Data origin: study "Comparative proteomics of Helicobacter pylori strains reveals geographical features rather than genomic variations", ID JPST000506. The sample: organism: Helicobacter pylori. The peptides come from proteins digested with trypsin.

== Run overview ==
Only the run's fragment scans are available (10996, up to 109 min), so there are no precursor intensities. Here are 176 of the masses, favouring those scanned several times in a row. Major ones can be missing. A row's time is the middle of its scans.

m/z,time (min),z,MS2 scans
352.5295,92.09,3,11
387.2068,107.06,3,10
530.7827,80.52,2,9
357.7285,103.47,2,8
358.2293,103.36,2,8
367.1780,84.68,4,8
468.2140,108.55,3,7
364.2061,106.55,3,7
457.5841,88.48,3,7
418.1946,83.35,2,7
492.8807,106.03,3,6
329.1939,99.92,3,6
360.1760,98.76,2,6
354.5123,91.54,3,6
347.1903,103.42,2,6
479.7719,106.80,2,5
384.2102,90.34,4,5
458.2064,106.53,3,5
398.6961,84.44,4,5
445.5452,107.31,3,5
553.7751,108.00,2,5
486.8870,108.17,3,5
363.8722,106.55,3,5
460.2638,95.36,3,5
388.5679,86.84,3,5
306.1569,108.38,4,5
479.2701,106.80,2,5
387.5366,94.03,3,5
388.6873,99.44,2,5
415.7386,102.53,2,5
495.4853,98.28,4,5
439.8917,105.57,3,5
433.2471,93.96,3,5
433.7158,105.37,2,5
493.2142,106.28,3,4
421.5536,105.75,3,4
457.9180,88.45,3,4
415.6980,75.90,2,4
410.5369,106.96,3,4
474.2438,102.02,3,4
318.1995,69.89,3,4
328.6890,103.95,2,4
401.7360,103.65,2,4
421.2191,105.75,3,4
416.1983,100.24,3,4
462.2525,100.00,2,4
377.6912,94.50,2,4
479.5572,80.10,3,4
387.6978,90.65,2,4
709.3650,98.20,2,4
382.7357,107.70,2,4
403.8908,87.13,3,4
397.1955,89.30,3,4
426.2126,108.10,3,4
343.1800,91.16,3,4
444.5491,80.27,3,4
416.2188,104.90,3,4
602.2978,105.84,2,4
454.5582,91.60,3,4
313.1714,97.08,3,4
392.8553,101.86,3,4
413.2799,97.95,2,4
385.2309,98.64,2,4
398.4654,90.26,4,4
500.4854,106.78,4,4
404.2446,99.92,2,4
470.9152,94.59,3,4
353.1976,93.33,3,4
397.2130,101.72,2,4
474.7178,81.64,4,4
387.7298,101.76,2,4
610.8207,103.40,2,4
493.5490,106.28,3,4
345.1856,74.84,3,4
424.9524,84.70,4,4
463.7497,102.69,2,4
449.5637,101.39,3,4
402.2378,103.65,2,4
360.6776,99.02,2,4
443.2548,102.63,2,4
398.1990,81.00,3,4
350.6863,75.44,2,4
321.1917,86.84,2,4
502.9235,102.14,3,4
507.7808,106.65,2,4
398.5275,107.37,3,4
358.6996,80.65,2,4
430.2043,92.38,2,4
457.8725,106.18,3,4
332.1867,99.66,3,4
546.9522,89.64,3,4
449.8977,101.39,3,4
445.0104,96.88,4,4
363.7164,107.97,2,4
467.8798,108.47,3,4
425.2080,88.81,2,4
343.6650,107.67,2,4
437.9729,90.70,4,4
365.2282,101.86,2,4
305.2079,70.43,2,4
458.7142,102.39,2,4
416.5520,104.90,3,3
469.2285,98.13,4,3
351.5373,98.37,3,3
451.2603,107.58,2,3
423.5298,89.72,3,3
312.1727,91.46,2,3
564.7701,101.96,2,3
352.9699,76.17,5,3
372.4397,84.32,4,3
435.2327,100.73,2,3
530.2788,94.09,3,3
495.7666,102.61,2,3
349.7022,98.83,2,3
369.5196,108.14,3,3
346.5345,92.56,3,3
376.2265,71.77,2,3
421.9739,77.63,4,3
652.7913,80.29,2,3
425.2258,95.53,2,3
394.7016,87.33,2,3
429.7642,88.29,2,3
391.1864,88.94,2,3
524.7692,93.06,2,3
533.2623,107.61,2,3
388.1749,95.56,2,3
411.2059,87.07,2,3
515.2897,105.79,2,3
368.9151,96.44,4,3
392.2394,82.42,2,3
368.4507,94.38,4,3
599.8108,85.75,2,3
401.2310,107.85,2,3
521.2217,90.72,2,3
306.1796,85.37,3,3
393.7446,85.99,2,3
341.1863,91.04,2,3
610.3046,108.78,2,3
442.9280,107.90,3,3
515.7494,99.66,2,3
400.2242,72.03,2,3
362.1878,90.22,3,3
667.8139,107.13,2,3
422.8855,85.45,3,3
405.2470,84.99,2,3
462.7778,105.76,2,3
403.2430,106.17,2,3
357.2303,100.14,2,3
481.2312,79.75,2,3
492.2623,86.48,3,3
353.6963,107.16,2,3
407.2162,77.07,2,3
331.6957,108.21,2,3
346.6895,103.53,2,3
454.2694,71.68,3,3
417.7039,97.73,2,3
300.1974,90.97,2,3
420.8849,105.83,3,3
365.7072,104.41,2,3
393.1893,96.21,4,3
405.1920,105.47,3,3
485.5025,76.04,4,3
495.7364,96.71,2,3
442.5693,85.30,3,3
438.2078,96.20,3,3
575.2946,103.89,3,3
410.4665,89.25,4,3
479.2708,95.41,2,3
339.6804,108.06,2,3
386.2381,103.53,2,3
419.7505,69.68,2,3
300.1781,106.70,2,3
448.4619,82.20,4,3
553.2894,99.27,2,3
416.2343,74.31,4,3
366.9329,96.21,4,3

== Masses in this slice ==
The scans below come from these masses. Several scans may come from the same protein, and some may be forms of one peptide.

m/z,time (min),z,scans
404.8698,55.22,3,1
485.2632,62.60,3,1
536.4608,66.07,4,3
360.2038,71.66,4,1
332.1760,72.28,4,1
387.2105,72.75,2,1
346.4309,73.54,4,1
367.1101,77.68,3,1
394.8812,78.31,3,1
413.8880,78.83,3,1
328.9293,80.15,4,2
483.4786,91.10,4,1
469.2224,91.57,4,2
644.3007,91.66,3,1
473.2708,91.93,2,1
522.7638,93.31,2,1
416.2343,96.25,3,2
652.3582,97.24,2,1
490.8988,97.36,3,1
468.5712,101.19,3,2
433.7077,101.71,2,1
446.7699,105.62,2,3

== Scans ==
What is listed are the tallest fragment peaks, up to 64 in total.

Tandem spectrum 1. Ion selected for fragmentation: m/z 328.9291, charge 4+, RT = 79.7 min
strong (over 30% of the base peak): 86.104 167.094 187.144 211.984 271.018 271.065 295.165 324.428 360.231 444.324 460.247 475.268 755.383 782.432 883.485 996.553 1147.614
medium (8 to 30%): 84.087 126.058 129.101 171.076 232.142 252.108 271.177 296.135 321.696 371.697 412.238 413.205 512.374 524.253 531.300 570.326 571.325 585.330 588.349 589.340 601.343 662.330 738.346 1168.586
Peaks accounted for: 360.231 y3, 475.268 y4, 588.349 y5, 782.432 y6, 883.485 y7, 295.165 y7(3+), 996.553 y8, 570.326 y5-H2O, 571.325 y5-NH3, 413.205 b4-NH3, 324.428 precursor-H2O(4+), 524.253 internal TH(cam)ID
Top candidate: QSTITH(cam)IDGRK
Estimated confidence: highly likely, 90%
Source protein: Large ribosomal subunit protein uL18 (rplR, P56043)

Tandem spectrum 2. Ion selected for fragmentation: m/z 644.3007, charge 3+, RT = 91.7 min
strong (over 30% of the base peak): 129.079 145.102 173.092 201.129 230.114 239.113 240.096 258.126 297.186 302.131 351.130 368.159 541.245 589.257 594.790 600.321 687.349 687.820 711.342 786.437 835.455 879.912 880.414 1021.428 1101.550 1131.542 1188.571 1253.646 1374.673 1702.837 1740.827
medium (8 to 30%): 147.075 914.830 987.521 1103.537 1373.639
Peaks accounted for: 600.321 y4, 687.349 y5, 786.437 y6, 1101.550 y9, 1188.571 y10, 594.790 y10(2+), 1373.639 y12, 879.912 y15(2+), 173.092 b2, 302.131 b3, 1740.827 y15-H2O, 880.414 y15(2+) 13C
Top candidate: TAEQQNASDAEVSH(cam)MKK
Estimated confidence: about even, 40%
Competing matches: TAEQQNASDAEVSHMK(cam)K [less likely, 15%]; TAEQQNASDAEVSHM(cam)KK [less likely, 15%]; anything else [less likely, 30%]
The site of the modification is ambiguous.
Source protein: DUF465 domain-containing protein (AA973_05620, A0A024C2Q9), if the peptide is right

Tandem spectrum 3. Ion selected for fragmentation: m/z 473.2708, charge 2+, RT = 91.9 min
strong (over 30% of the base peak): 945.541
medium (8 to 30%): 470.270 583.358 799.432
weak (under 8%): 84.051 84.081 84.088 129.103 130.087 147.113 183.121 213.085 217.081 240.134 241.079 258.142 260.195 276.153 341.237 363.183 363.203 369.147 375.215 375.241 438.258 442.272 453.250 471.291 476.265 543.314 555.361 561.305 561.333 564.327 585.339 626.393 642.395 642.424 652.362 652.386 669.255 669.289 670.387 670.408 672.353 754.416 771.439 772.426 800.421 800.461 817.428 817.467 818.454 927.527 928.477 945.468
Peaks accounted for: 147.113 y1, 276.153 y2, 363.183 y3, 476.265 y4, 470.270 b4, 583.358 b5, 670.387 b6, 799.432 b7, 129.103 y1-H2O, 130.087 y1-NH3, 258.142 y2-H2O, 771.439 y7-H2O, 453.250 b4-NH3, 652.386 b6-H2O, 555.361 a5, 642.395 a6, 84.081 imm. K-NH3
Top candidate: RAIEISEK
Estimated confidence: more likely than not, 65%
Competing matches: anything else [less likely, 35%]
Source protein: Deoxyribonuclease YcfH (ycfH, A0AAD1DDE2), if the peptide is right

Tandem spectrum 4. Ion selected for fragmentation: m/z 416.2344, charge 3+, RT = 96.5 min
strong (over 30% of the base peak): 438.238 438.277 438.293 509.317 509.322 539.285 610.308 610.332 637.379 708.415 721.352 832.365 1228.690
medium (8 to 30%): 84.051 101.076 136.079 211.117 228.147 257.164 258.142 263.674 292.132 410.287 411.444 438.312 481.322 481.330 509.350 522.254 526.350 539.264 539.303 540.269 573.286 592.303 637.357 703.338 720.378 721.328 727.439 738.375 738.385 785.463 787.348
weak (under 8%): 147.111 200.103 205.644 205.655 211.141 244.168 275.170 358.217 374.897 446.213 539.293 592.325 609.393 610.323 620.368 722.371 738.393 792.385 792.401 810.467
Peaks accounted for: 147.111 y1, 275.170 y2, 438.238 y3, 539.285 y4, 610.323 y5, 738.375 y6, 228.147 b2, 438.277 b4, 509.322 b5, 637.379 b6, 708.415 b7, 258.142 y2-NH3, 522.254 y4-NH3, 592.303 y5-H2O, 720.378 y6-H2O, 721.352 y6-NH3, 792.385 y7-NH3, 211.117 b2-NH3, 410.287 a4, 481.322 a5
Top candidate: ARPLAQATYQK
Estimated confidence: almost certain, 99%
Source protein: a variant or close relative of Tryptophan--tRNA ligase (trpS, A0A7K1NZZ0)

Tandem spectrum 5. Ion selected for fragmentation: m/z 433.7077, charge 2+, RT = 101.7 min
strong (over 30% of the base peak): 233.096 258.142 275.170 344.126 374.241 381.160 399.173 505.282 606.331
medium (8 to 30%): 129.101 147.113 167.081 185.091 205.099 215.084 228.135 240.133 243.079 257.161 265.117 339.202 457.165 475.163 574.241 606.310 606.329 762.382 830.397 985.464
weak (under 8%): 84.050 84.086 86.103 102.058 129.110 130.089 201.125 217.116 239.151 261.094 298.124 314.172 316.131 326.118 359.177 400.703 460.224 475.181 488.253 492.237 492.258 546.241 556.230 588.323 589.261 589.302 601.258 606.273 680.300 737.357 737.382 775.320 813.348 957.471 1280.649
Peaks accounted for: 147.113 y1, 275.170 y2, 374.241 y3, 505.282 y4, 606.329 y5, 261.094 b2, 129.101 y1-H2O, 130.089 y1-NH3, 257.161 y2-H2O, 258.142 y2-NH3, 488.253 y4-NH3, 588.323 y5-H2O, 589.302 y5-NH3, 243.079 b2-H2O, 344.126 b3-H2O, 475.163 b4-H2O, 574.241 b5-H2O, 233.096 a2, 228.135 internal VQ, 359.177 internal MVQ, 460.224 internal TMVQ
Top candidate: EMTMVQK
Estimated confidence: almost certain, 99%
Source protein: Nitrogen fixation protein NifU (F7218_00595, A0A7K1NYC8)

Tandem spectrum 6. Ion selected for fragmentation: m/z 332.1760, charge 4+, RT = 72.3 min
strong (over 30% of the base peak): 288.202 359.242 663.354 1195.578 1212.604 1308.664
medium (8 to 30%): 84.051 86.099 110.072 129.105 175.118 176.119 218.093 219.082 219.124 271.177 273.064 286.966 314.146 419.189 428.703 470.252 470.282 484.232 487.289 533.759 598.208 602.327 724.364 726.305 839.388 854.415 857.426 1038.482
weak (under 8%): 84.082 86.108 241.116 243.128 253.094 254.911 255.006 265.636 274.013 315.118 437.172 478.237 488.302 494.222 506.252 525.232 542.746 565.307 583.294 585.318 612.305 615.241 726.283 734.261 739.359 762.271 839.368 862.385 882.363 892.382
Peaks accounted for: 175.118 y1, 288.202 y2, 359.242 y3, 602.327 y5, 854.415 y7, 478.237 y8(2+), 542.746 y9(2+), 1212.604 y10, 724.364 b6, 839.388 b7, 484.232 b8(2+), 1038.482 b9, 271.177 y2-NH3, 419.189 y7-NH3(2+), 533.759 y9-H2O(2+), 1195.578 y10-NH3, 253.094 internal DH, 84.082 imm. K-NH3, 86.099 imm. L/I, 110.072 imm. H
Top candidate: IKETDHDQAIR
Estimated confidence: almost certain, 99%
Source protein: Neuraminyllactose-binding hemagglutinin (HPATCC43504_01196, A0AAD1G3T1)

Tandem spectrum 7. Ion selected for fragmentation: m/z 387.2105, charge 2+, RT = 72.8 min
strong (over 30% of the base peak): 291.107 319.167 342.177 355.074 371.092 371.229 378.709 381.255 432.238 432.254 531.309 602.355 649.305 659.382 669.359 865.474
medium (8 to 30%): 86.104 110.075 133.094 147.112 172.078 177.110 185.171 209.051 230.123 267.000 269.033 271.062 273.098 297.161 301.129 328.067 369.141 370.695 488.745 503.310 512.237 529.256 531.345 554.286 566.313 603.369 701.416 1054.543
Peaks accounted for: 147.112 y1, 319.167 y3, 432.238 y4, 531.309 y5, 602.355 y6, 659.382 y7, 342.177 b4
Top candidate: NGAVIGDK
Estimated confidence: almost certain, 99%
Source protein: Plasminogen-binding protein PgbB (pgbB, O25534)

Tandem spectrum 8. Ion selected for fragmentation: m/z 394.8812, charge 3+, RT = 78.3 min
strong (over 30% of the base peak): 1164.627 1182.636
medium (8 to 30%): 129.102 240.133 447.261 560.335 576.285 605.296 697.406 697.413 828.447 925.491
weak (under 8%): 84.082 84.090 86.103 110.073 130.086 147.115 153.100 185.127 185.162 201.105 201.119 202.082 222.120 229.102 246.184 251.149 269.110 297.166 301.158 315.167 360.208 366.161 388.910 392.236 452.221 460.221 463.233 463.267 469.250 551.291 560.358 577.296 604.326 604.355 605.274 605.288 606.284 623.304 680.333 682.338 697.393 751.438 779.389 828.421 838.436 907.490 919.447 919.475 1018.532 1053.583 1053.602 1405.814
Peaks accounted for: 147.115 y1, 246.184 y2, 447.261 y4, 560.335 y5, 697.393 y6, 828.447 y7, 925.491 y8, 1053.583 y9, 623.304 b5, 129.102 y1-H2O, 130.086 y1-NH3, 907.490 y8-H2O, 240.133 b2-H2O, 605.288 b5-H2O, 606.284 b5-NH3, 919.447 b8-H2O, 460.221 b8-H2O(2+), 1018.532 b9-H2O, 1182.636 precursor, 315.167 internal ISN, 366.161 internal PMH, 84.082 imm. K-NH3, 110.073 imm. H
Top candidate: EKPMHISNVK
Estimated confidence: almost certain, 99%
Source protein: Large ribosomal subunit protein uL24 (rplX, P56049)

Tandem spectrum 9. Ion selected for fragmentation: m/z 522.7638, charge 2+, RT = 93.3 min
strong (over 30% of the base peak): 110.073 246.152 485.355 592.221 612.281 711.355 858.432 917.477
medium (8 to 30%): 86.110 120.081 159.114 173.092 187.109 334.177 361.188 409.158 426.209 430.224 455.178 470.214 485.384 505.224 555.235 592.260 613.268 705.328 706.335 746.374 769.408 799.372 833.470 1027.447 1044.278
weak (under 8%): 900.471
Peaks accounted for: 246.152 y2, 361.188 y3, 612.281 y5, 711.355 y6, 858.432 y7, 187.109 b2, 334.177 b3, 799.372 b7, 159.114 a2, 110.073 imm. H, 120.081 imm. F
Top candidate: SVFVGH(cam)DAR
Estimated confidence: more likely than not, 70%
Competing matches: anything else [less likely, 30%]
Source protein: Phosphomannomutase/phosphoglucomutase (HG562_06260, A0AAE7TRK4), if the peptide is right

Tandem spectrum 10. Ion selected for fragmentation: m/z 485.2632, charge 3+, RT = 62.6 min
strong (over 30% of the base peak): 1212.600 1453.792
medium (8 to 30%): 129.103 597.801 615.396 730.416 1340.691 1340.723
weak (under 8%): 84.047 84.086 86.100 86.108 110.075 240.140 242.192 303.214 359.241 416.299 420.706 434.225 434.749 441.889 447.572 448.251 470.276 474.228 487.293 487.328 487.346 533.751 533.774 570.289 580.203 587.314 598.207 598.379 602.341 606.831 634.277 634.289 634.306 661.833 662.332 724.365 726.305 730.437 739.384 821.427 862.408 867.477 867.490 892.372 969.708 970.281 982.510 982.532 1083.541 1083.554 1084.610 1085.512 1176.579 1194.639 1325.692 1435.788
Relative to scan 6, this peptide measures about 128.09 Da heavier. Shared peaks include scan 6's b6. Shifted by that mass: that scan's y1 to 303.214 (y2 here), y2 to 416.299 (y3 here), y5 to 730.416 (y6 here), y7 to 982.510 (y8 here), y10 to 1340.691 (y11 here).
Peaks accounted for: 303.214 y2, 416.299 y3, 615.396 y5, 730.416 y6, 867.477 y7, 982.510 y8, 1083.554 y9, 1212.600 y10, 1340.691 y11, 447.572 y11(3+), 724.365 b6, 129.103 y1-H2O, 533.774 y9-NH3(2+), 597.801 y10-H2O(2+), 662.332 y11-NH3(2+)
Top candidate: IKETDHDQAIRK
Estimated confidence: almost certain, 99%
Source protein: Neuraminyllactose-binding hemagglutinin (HPATCC43504_01196, A0AAD1G3T1)

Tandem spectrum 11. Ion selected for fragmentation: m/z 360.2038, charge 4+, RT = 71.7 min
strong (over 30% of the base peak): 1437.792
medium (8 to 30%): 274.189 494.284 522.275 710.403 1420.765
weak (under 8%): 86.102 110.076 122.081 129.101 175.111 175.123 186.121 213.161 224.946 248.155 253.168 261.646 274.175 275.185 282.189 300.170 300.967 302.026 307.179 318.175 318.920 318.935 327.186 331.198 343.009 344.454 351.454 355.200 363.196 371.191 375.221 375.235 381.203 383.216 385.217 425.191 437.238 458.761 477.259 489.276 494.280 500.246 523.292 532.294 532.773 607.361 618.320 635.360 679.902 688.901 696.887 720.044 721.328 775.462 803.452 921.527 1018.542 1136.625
Peaks accounted for: 274.189 y2, 375.235 y3, 489.276 y4, 618.320 y5, 803.452 y6, 458.761 y7(2+), 385.217 b3, 522.275 b4, 261.646 b4(2+), 635.360 b5, 532.294 b8(2+), 253.168 b2-NH3, 494.284 a4, 1437.792 precursor
Top candidate: LRDHLK(cam)ENTVR
Estimated confidence: more likely than not, 75%
Competing matches: anything else [less likely, 25%]
Source protein: Protein disulfide-isomerase DsbK (dsbK, A0A7K1NYD7), if the peptide is right

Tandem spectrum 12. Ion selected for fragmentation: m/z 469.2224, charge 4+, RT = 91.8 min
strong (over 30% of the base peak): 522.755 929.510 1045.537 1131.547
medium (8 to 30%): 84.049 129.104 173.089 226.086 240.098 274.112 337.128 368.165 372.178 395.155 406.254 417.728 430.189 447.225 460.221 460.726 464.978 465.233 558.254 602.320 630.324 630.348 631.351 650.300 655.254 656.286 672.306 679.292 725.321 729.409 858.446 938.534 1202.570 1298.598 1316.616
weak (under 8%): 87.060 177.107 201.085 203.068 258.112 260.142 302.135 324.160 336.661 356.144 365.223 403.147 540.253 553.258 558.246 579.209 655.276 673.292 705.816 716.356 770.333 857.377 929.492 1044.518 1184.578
Peaks accounted for: 406.254 y3, 630.348 y5, 729.409 y6, 858.446 y7, 929.492 y8, 1044.518 y9, 522.755 y9(2+), 1131.547 y10, 1202.570 y11, 1316.616 y12, 173.089 b2, 302.135 b3, 430.189 b4, 558.254 b5, 672.306 b6, 129.104 y1-H2O, 1184.578 y11-H2O, 1298.598 y12-H2O, 650.300 y12-NH3(2+), 655.276 b6-NH3, 725.321 b7-H2O, 201.085 internal AE, 203.068 internal SD, 260.142 internal MK, 403.147 internal SDAE
Top candidate: TAEQQNASDAEVSHMKK
Estimated confidence: almost certain, 99%
Source protein: DUF465 domain-containing protein (AA973_05620, A0A024C2Q9)

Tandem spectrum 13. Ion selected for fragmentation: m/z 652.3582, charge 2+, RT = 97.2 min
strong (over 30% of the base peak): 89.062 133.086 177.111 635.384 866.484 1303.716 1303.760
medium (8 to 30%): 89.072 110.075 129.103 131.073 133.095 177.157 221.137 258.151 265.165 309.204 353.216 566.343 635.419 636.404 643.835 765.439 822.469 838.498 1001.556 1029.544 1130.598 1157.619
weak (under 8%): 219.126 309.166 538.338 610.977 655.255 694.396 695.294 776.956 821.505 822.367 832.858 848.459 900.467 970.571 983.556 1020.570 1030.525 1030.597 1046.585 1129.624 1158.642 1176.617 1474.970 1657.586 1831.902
Peaks accounted for: none made
Top candidate: unknown

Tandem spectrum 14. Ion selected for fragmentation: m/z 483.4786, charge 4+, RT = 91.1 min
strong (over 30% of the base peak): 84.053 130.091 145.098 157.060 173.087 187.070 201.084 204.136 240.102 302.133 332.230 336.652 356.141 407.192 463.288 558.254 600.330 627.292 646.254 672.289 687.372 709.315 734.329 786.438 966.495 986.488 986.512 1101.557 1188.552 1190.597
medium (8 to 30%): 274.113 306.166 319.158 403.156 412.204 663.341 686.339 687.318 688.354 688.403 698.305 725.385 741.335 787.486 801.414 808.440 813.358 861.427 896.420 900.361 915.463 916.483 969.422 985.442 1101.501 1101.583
Compared with scan 12, this peptide measures about 57.02 Da heavier. The peaks in common include that scan's b3 and b5. Shifted by that mass: that scan's y5 to 687.372, y6 to 786.438, y7 to 915.463, y8 to 986.512, y9 to 1101.557.
Peaks accounted for: 204.136 y1, 332.230 y2, 600.330 y4, 687.372 y5, 786.438 y6, 915.463 y7, 986.512 y8, 1101.557 y9, 1188.552 y10, 687.318 y12(2+), 302.133 b3, 558.254 b5, 672.289 b6, 145.098 a2, 356.141 internal SHM
Top candidate: TAEQQNASDAEVSHMKK(cam)
Estimated confidence: more likely than not, 65%
Competing matches: TAEQQNASDAEVSHMK(cam)K [less likely, 5%]; anything else [less likely, 30%]
The site of the modification is ambiguous.
Source protein: DUF465 domain-containing protein (AA973_05620, A0A024C2Q9), if the peptide is right

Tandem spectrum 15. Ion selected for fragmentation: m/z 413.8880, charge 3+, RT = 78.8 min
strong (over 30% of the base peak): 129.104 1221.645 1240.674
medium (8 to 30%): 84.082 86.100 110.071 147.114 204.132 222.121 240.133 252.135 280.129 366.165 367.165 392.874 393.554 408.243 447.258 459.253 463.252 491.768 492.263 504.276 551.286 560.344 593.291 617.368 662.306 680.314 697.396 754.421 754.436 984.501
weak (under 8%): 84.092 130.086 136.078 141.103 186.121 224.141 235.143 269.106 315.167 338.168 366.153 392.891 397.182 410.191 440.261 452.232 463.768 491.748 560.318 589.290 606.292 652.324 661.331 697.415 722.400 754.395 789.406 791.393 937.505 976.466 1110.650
Relative to scan 8, the neutral mass is about 57.02 Da heavier. Shared peaks include that scan's y1, y4 and y5. Moved by the same mass: that scan's b5 to 680.314, y6 to 754.421.
Peaks accounted for: 147.114 y1, 447.258 y4, 560.344 y5, 754.421 y6, 491.768 y8(2+), 680.314 b5, 129.104 y1-H2O, 130.086 y1-NH3, 240.133 b2-H2O, 338.168 b3-NH3, 662.306 b5-H2O, 976.466 b8-H2O, 652.324 a5, 315.167 internal ISN, 84.082 imm. K-NH3, 110.071 imm. H
Top candidate: EKPMH(cam)ISNVK
Estimated confidence: about even, 55%
Competing matches: EK(cam)PMHISNVK [less likely, 5%]; (cam)-EKPMHISNVK [less likely, 5%]; anything else [less likely, 35%]
The site of the modification is ambiguous.
Source protein: Large ribosomal subunit protein uL24 (rplX, P56049), if the peptide is right

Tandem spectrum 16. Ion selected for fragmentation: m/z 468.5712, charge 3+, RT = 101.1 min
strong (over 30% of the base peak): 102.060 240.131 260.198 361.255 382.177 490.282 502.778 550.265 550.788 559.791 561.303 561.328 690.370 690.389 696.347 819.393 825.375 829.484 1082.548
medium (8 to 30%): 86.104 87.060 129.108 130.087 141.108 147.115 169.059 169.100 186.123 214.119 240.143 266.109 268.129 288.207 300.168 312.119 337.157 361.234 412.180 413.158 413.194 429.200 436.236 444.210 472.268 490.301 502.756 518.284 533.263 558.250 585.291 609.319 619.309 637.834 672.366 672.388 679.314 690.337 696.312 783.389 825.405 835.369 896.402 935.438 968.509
Peaks accounted for: 147.115 y1, 260.198 y2, 490.282 y4, 561.328 y5, 690.370 y6, 559.791 y9(2+), 609.319 y10(2+), 637.834 y11(2+), 585.291 b5, 130.087 y1-NH3, 472.268 y4-H2O, 672.366 y6-H2O, 550.788 y9-H2O(2+), 169.059 b2-H2O, 268.129 b3-H2O, 382.177 b4-H2O, 825.375 b7-H2O, 413.194 b7-H2O(2+), 896.402 b8-H2O, 444.210 internal K(cam)EE, 558.250 internal NK(cam)EE
Top candidate: EGVNK(cam)EEAETIK
Estimated confidence: about even, 45%
Competing matches: EGVNKE(cam)EAETIK [less likely, 30%]; anything else [less likely, 25%]
The site of the modification is ambiguous.
Source protein: Large ribosomal subunit protein bL12 (rplL, P55834), if the peptide is right

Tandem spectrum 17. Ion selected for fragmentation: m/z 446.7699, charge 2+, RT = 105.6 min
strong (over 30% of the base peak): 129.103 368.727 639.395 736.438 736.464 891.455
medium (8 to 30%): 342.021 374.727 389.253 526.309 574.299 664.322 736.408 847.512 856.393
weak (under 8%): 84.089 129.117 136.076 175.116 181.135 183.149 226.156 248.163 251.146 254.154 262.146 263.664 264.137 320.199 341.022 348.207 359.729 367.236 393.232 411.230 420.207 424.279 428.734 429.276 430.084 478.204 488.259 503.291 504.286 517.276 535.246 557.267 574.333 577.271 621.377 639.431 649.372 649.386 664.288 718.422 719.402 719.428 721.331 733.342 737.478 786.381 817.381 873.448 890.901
Peaks accounted for: 175.116 y1, 389.253 y3, 526.309 y4, 639.395 y5, 320.199 y5(2+), 736.438 y6, 368.727 y6(2+), 254.154 b2, 367.236 b3, 504.286 b4, 718.422 b6, 621.377 y5-H2O, 719.428 y6-NH3, 129.103 a1, 226.156 a2
Top candidate: (cam)-VPLHTLR
Estimated confidence: more likely than not, 70%
Competing matches: anything else [less likely, 30%]
Source protein: Small ribosomal subunit protein uS3 (rpsC, P56010), if the peptide is right

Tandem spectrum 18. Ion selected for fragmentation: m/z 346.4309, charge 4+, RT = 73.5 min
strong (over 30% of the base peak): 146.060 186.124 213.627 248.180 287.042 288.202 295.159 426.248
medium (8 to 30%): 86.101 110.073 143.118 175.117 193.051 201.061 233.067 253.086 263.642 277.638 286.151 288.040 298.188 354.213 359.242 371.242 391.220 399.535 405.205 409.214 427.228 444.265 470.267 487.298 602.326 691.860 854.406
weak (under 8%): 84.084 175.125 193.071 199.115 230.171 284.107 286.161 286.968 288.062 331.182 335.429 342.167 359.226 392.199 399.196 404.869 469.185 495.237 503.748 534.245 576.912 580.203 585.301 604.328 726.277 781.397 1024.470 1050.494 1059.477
Peaks accounted for: 175.117 y1, 288.202 y2, 359.242 y3, 487.298 y4, 602.326 y5, 854.406 y7, 404.869 y10(3+), 781.397 b6, 1024.470 b8, 342.167 b8(3+), 470.267 y4-NH3, 585.301 y5-NH3, 534.245 y9-NH3(2+), 143.118 a1, 110.073 imm. H
Top candidate: (cam)-IKETDHDQAIR
Estimated confidence: less likely, 30%
Competing matches: anything else [more likely than not, 70%]
Source protein: Neuraminyllactose-binding hemagglutinin (HPATCC43504_01196, A0AAD1G3T1), if the peptide is right

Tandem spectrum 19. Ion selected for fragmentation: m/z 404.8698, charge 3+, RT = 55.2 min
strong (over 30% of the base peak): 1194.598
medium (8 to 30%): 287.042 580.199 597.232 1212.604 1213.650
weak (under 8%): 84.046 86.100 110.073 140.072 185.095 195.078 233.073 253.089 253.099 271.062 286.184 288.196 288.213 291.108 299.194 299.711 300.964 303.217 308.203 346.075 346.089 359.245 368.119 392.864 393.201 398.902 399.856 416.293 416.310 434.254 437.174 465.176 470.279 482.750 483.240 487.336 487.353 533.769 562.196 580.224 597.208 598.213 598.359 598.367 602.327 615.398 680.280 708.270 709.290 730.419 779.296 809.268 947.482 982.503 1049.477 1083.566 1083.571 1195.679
Against scan 10, this peptide measures about 241.18 Da lighter. The peaks in common include that scan's y2, y3, y5, y6, y8 and y9.
Peaks accounted for: 303.217 y2, 416.293 y3, 487.336 y4, 615.398 y5, 308.203 y5(2+), 730.419 y6, 982.503 y8, 1083.566 y9, 598.213 b5, 286.184 y2-NH3, 598.367 y5-NH3, 482.750 y8-H2O(2+), 483.240 y8-NH3(2+), 533.769 y9-NH3(2+), 465.176 b4-H2O, 580.199 b5-H2O, 708.270 b6-H2O, 779.296 b7-H2O, 1049.477 b9-NH3, 1212.604 precursor, 368.119 internal DHD, 84.046 imm. E-H2O, 110.073 imm. H
Top candidate: ETDHDQAIRK
Estimated confidence: almost certain, 99%
Source protein: Neuraminyllactose-binding hemagglutinin (HPATCC43504_01196, A0AAD1G3T1)

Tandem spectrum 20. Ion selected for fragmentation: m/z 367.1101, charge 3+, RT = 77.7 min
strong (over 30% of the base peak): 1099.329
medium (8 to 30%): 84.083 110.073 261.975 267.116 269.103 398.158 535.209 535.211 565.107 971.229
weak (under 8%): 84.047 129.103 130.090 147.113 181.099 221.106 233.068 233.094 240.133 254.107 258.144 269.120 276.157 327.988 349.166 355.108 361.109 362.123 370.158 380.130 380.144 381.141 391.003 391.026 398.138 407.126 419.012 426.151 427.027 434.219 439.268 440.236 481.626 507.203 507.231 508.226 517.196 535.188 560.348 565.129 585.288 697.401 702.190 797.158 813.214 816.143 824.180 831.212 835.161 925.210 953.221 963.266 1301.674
Peaks accounted for: none made
Top candidate: none found

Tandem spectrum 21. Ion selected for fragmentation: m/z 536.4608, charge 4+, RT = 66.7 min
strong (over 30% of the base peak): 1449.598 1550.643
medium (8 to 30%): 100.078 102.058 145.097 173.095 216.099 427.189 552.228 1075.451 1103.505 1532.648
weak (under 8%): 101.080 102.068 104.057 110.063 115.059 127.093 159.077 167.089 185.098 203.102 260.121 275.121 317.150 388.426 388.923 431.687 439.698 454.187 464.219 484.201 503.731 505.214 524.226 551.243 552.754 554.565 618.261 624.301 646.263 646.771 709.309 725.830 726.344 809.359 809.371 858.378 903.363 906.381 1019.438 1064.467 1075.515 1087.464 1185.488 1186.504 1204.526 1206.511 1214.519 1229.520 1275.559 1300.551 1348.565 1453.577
Peaks accounted for: none made
Top candidate: not identified

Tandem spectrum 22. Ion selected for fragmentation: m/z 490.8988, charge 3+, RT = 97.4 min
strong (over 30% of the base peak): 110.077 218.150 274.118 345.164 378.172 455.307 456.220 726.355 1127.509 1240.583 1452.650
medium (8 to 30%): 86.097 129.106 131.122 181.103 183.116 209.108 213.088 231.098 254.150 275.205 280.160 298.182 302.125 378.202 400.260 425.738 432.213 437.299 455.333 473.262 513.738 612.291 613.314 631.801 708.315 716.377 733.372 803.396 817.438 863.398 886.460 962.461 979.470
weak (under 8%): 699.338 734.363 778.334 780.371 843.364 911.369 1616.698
Peaks accounted for: 218.150 y2, 612.291 y5, 863.398 y7, 513.738 y8(2+), 1127.509 y9, 1240.583 y10, 231.098 b2, 213.088 b2-H2O, 378.202 internal ITY, 86.097 imm. L/I
Top candidate: ETITYHNPC(cam)HAK
Estimated confidence: almost certain, 98%
Source protein: Glycolate oxidase iron-sulfur subunit (ECC12_03865, A0A438PU46)

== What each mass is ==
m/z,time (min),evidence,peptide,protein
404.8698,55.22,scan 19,ETDHDQAIRK,Neuraminyllactose-binding hemagglutinin (A0AAD1G3T1)
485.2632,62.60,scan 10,IKETDHDQAIRK,Neuraminyllactose-binding hemagglutinin (A0AAD1G3T1)
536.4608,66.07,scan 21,not assigned,-
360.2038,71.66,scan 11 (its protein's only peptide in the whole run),LRDHLK(cam)ENTVR (uncertain),"dsbK, if the peptide is right (rests on one peptide)"
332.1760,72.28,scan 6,IKETDHDQAIR,Neuraminyllactose-binding hemagglutinin (A0AAD1G3T1)
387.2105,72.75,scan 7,NGAVIGDK,pgbB
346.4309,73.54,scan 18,(cam)-IKETDHDQAIR (only a guess),"Neuraminyllactose-binding hemagglutinin (A0AAD1G3T1), if the peptide is right"
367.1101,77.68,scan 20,not assigned,-
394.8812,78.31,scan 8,EKPMHISNVK,rplX
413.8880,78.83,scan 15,EKPMH(cam)ISNVK (uncertain),"rplX, if the peptide is right"
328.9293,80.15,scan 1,QSTITH(cam)IDGRK,rplR
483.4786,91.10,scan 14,TAEQQNASDAEVSHMKK(cam) (uncertain),"DUF465 domain-containing protein (A0A024C2Q9), if the peptide is right"
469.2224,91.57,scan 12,TAEQQNASDAEVSHMKK,DUF465 domain-containing protein (A0A024C2Q9)
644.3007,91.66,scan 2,TAEQQNASDAEVSH(cam)MKK (only a guess),"DUF465 domain-containing protein (A0A024C2Q9), if the peptide is right"
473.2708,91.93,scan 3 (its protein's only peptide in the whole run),RAIEISEK (uncertain),"ycfH, if the peptide is right (rests on one peptide)"
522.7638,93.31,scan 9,SVFVGH(cam)DAR (uncertain),"Phosphomannomutase/phosphoglucomutase (A0AAE7TRK4), if the peptide is right"
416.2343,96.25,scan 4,ARPLAQATYQK,a variant or close relative of trpS
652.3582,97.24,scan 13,not assigned,-
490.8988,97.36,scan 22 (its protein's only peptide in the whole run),ETITYHNPC(cam)HAK,Glycolate oxidase iron-sulfur subunit (A0A438PU46) (rests on one peptide)
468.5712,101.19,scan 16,EGVNK(cam)EEAETIK (only a guess),"rplL, if the peptide is right"
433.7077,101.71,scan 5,EMTMVQK,Nitrogen fixation protein NifU (A0A7K1NYC8)
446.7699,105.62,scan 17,(cam)-VPLHTLR (uncertain),"rpsC, if the peptide is right"

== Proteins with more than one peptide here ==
- Scans 6, 10 and 19: 3 peptides of Neuraminyllactose-binding hemagglutinin (HPATCC43504_01196, A0AAD1G3T1). These scans cover residues 202-213 of its 249 residues. Scan 18 may belong here too.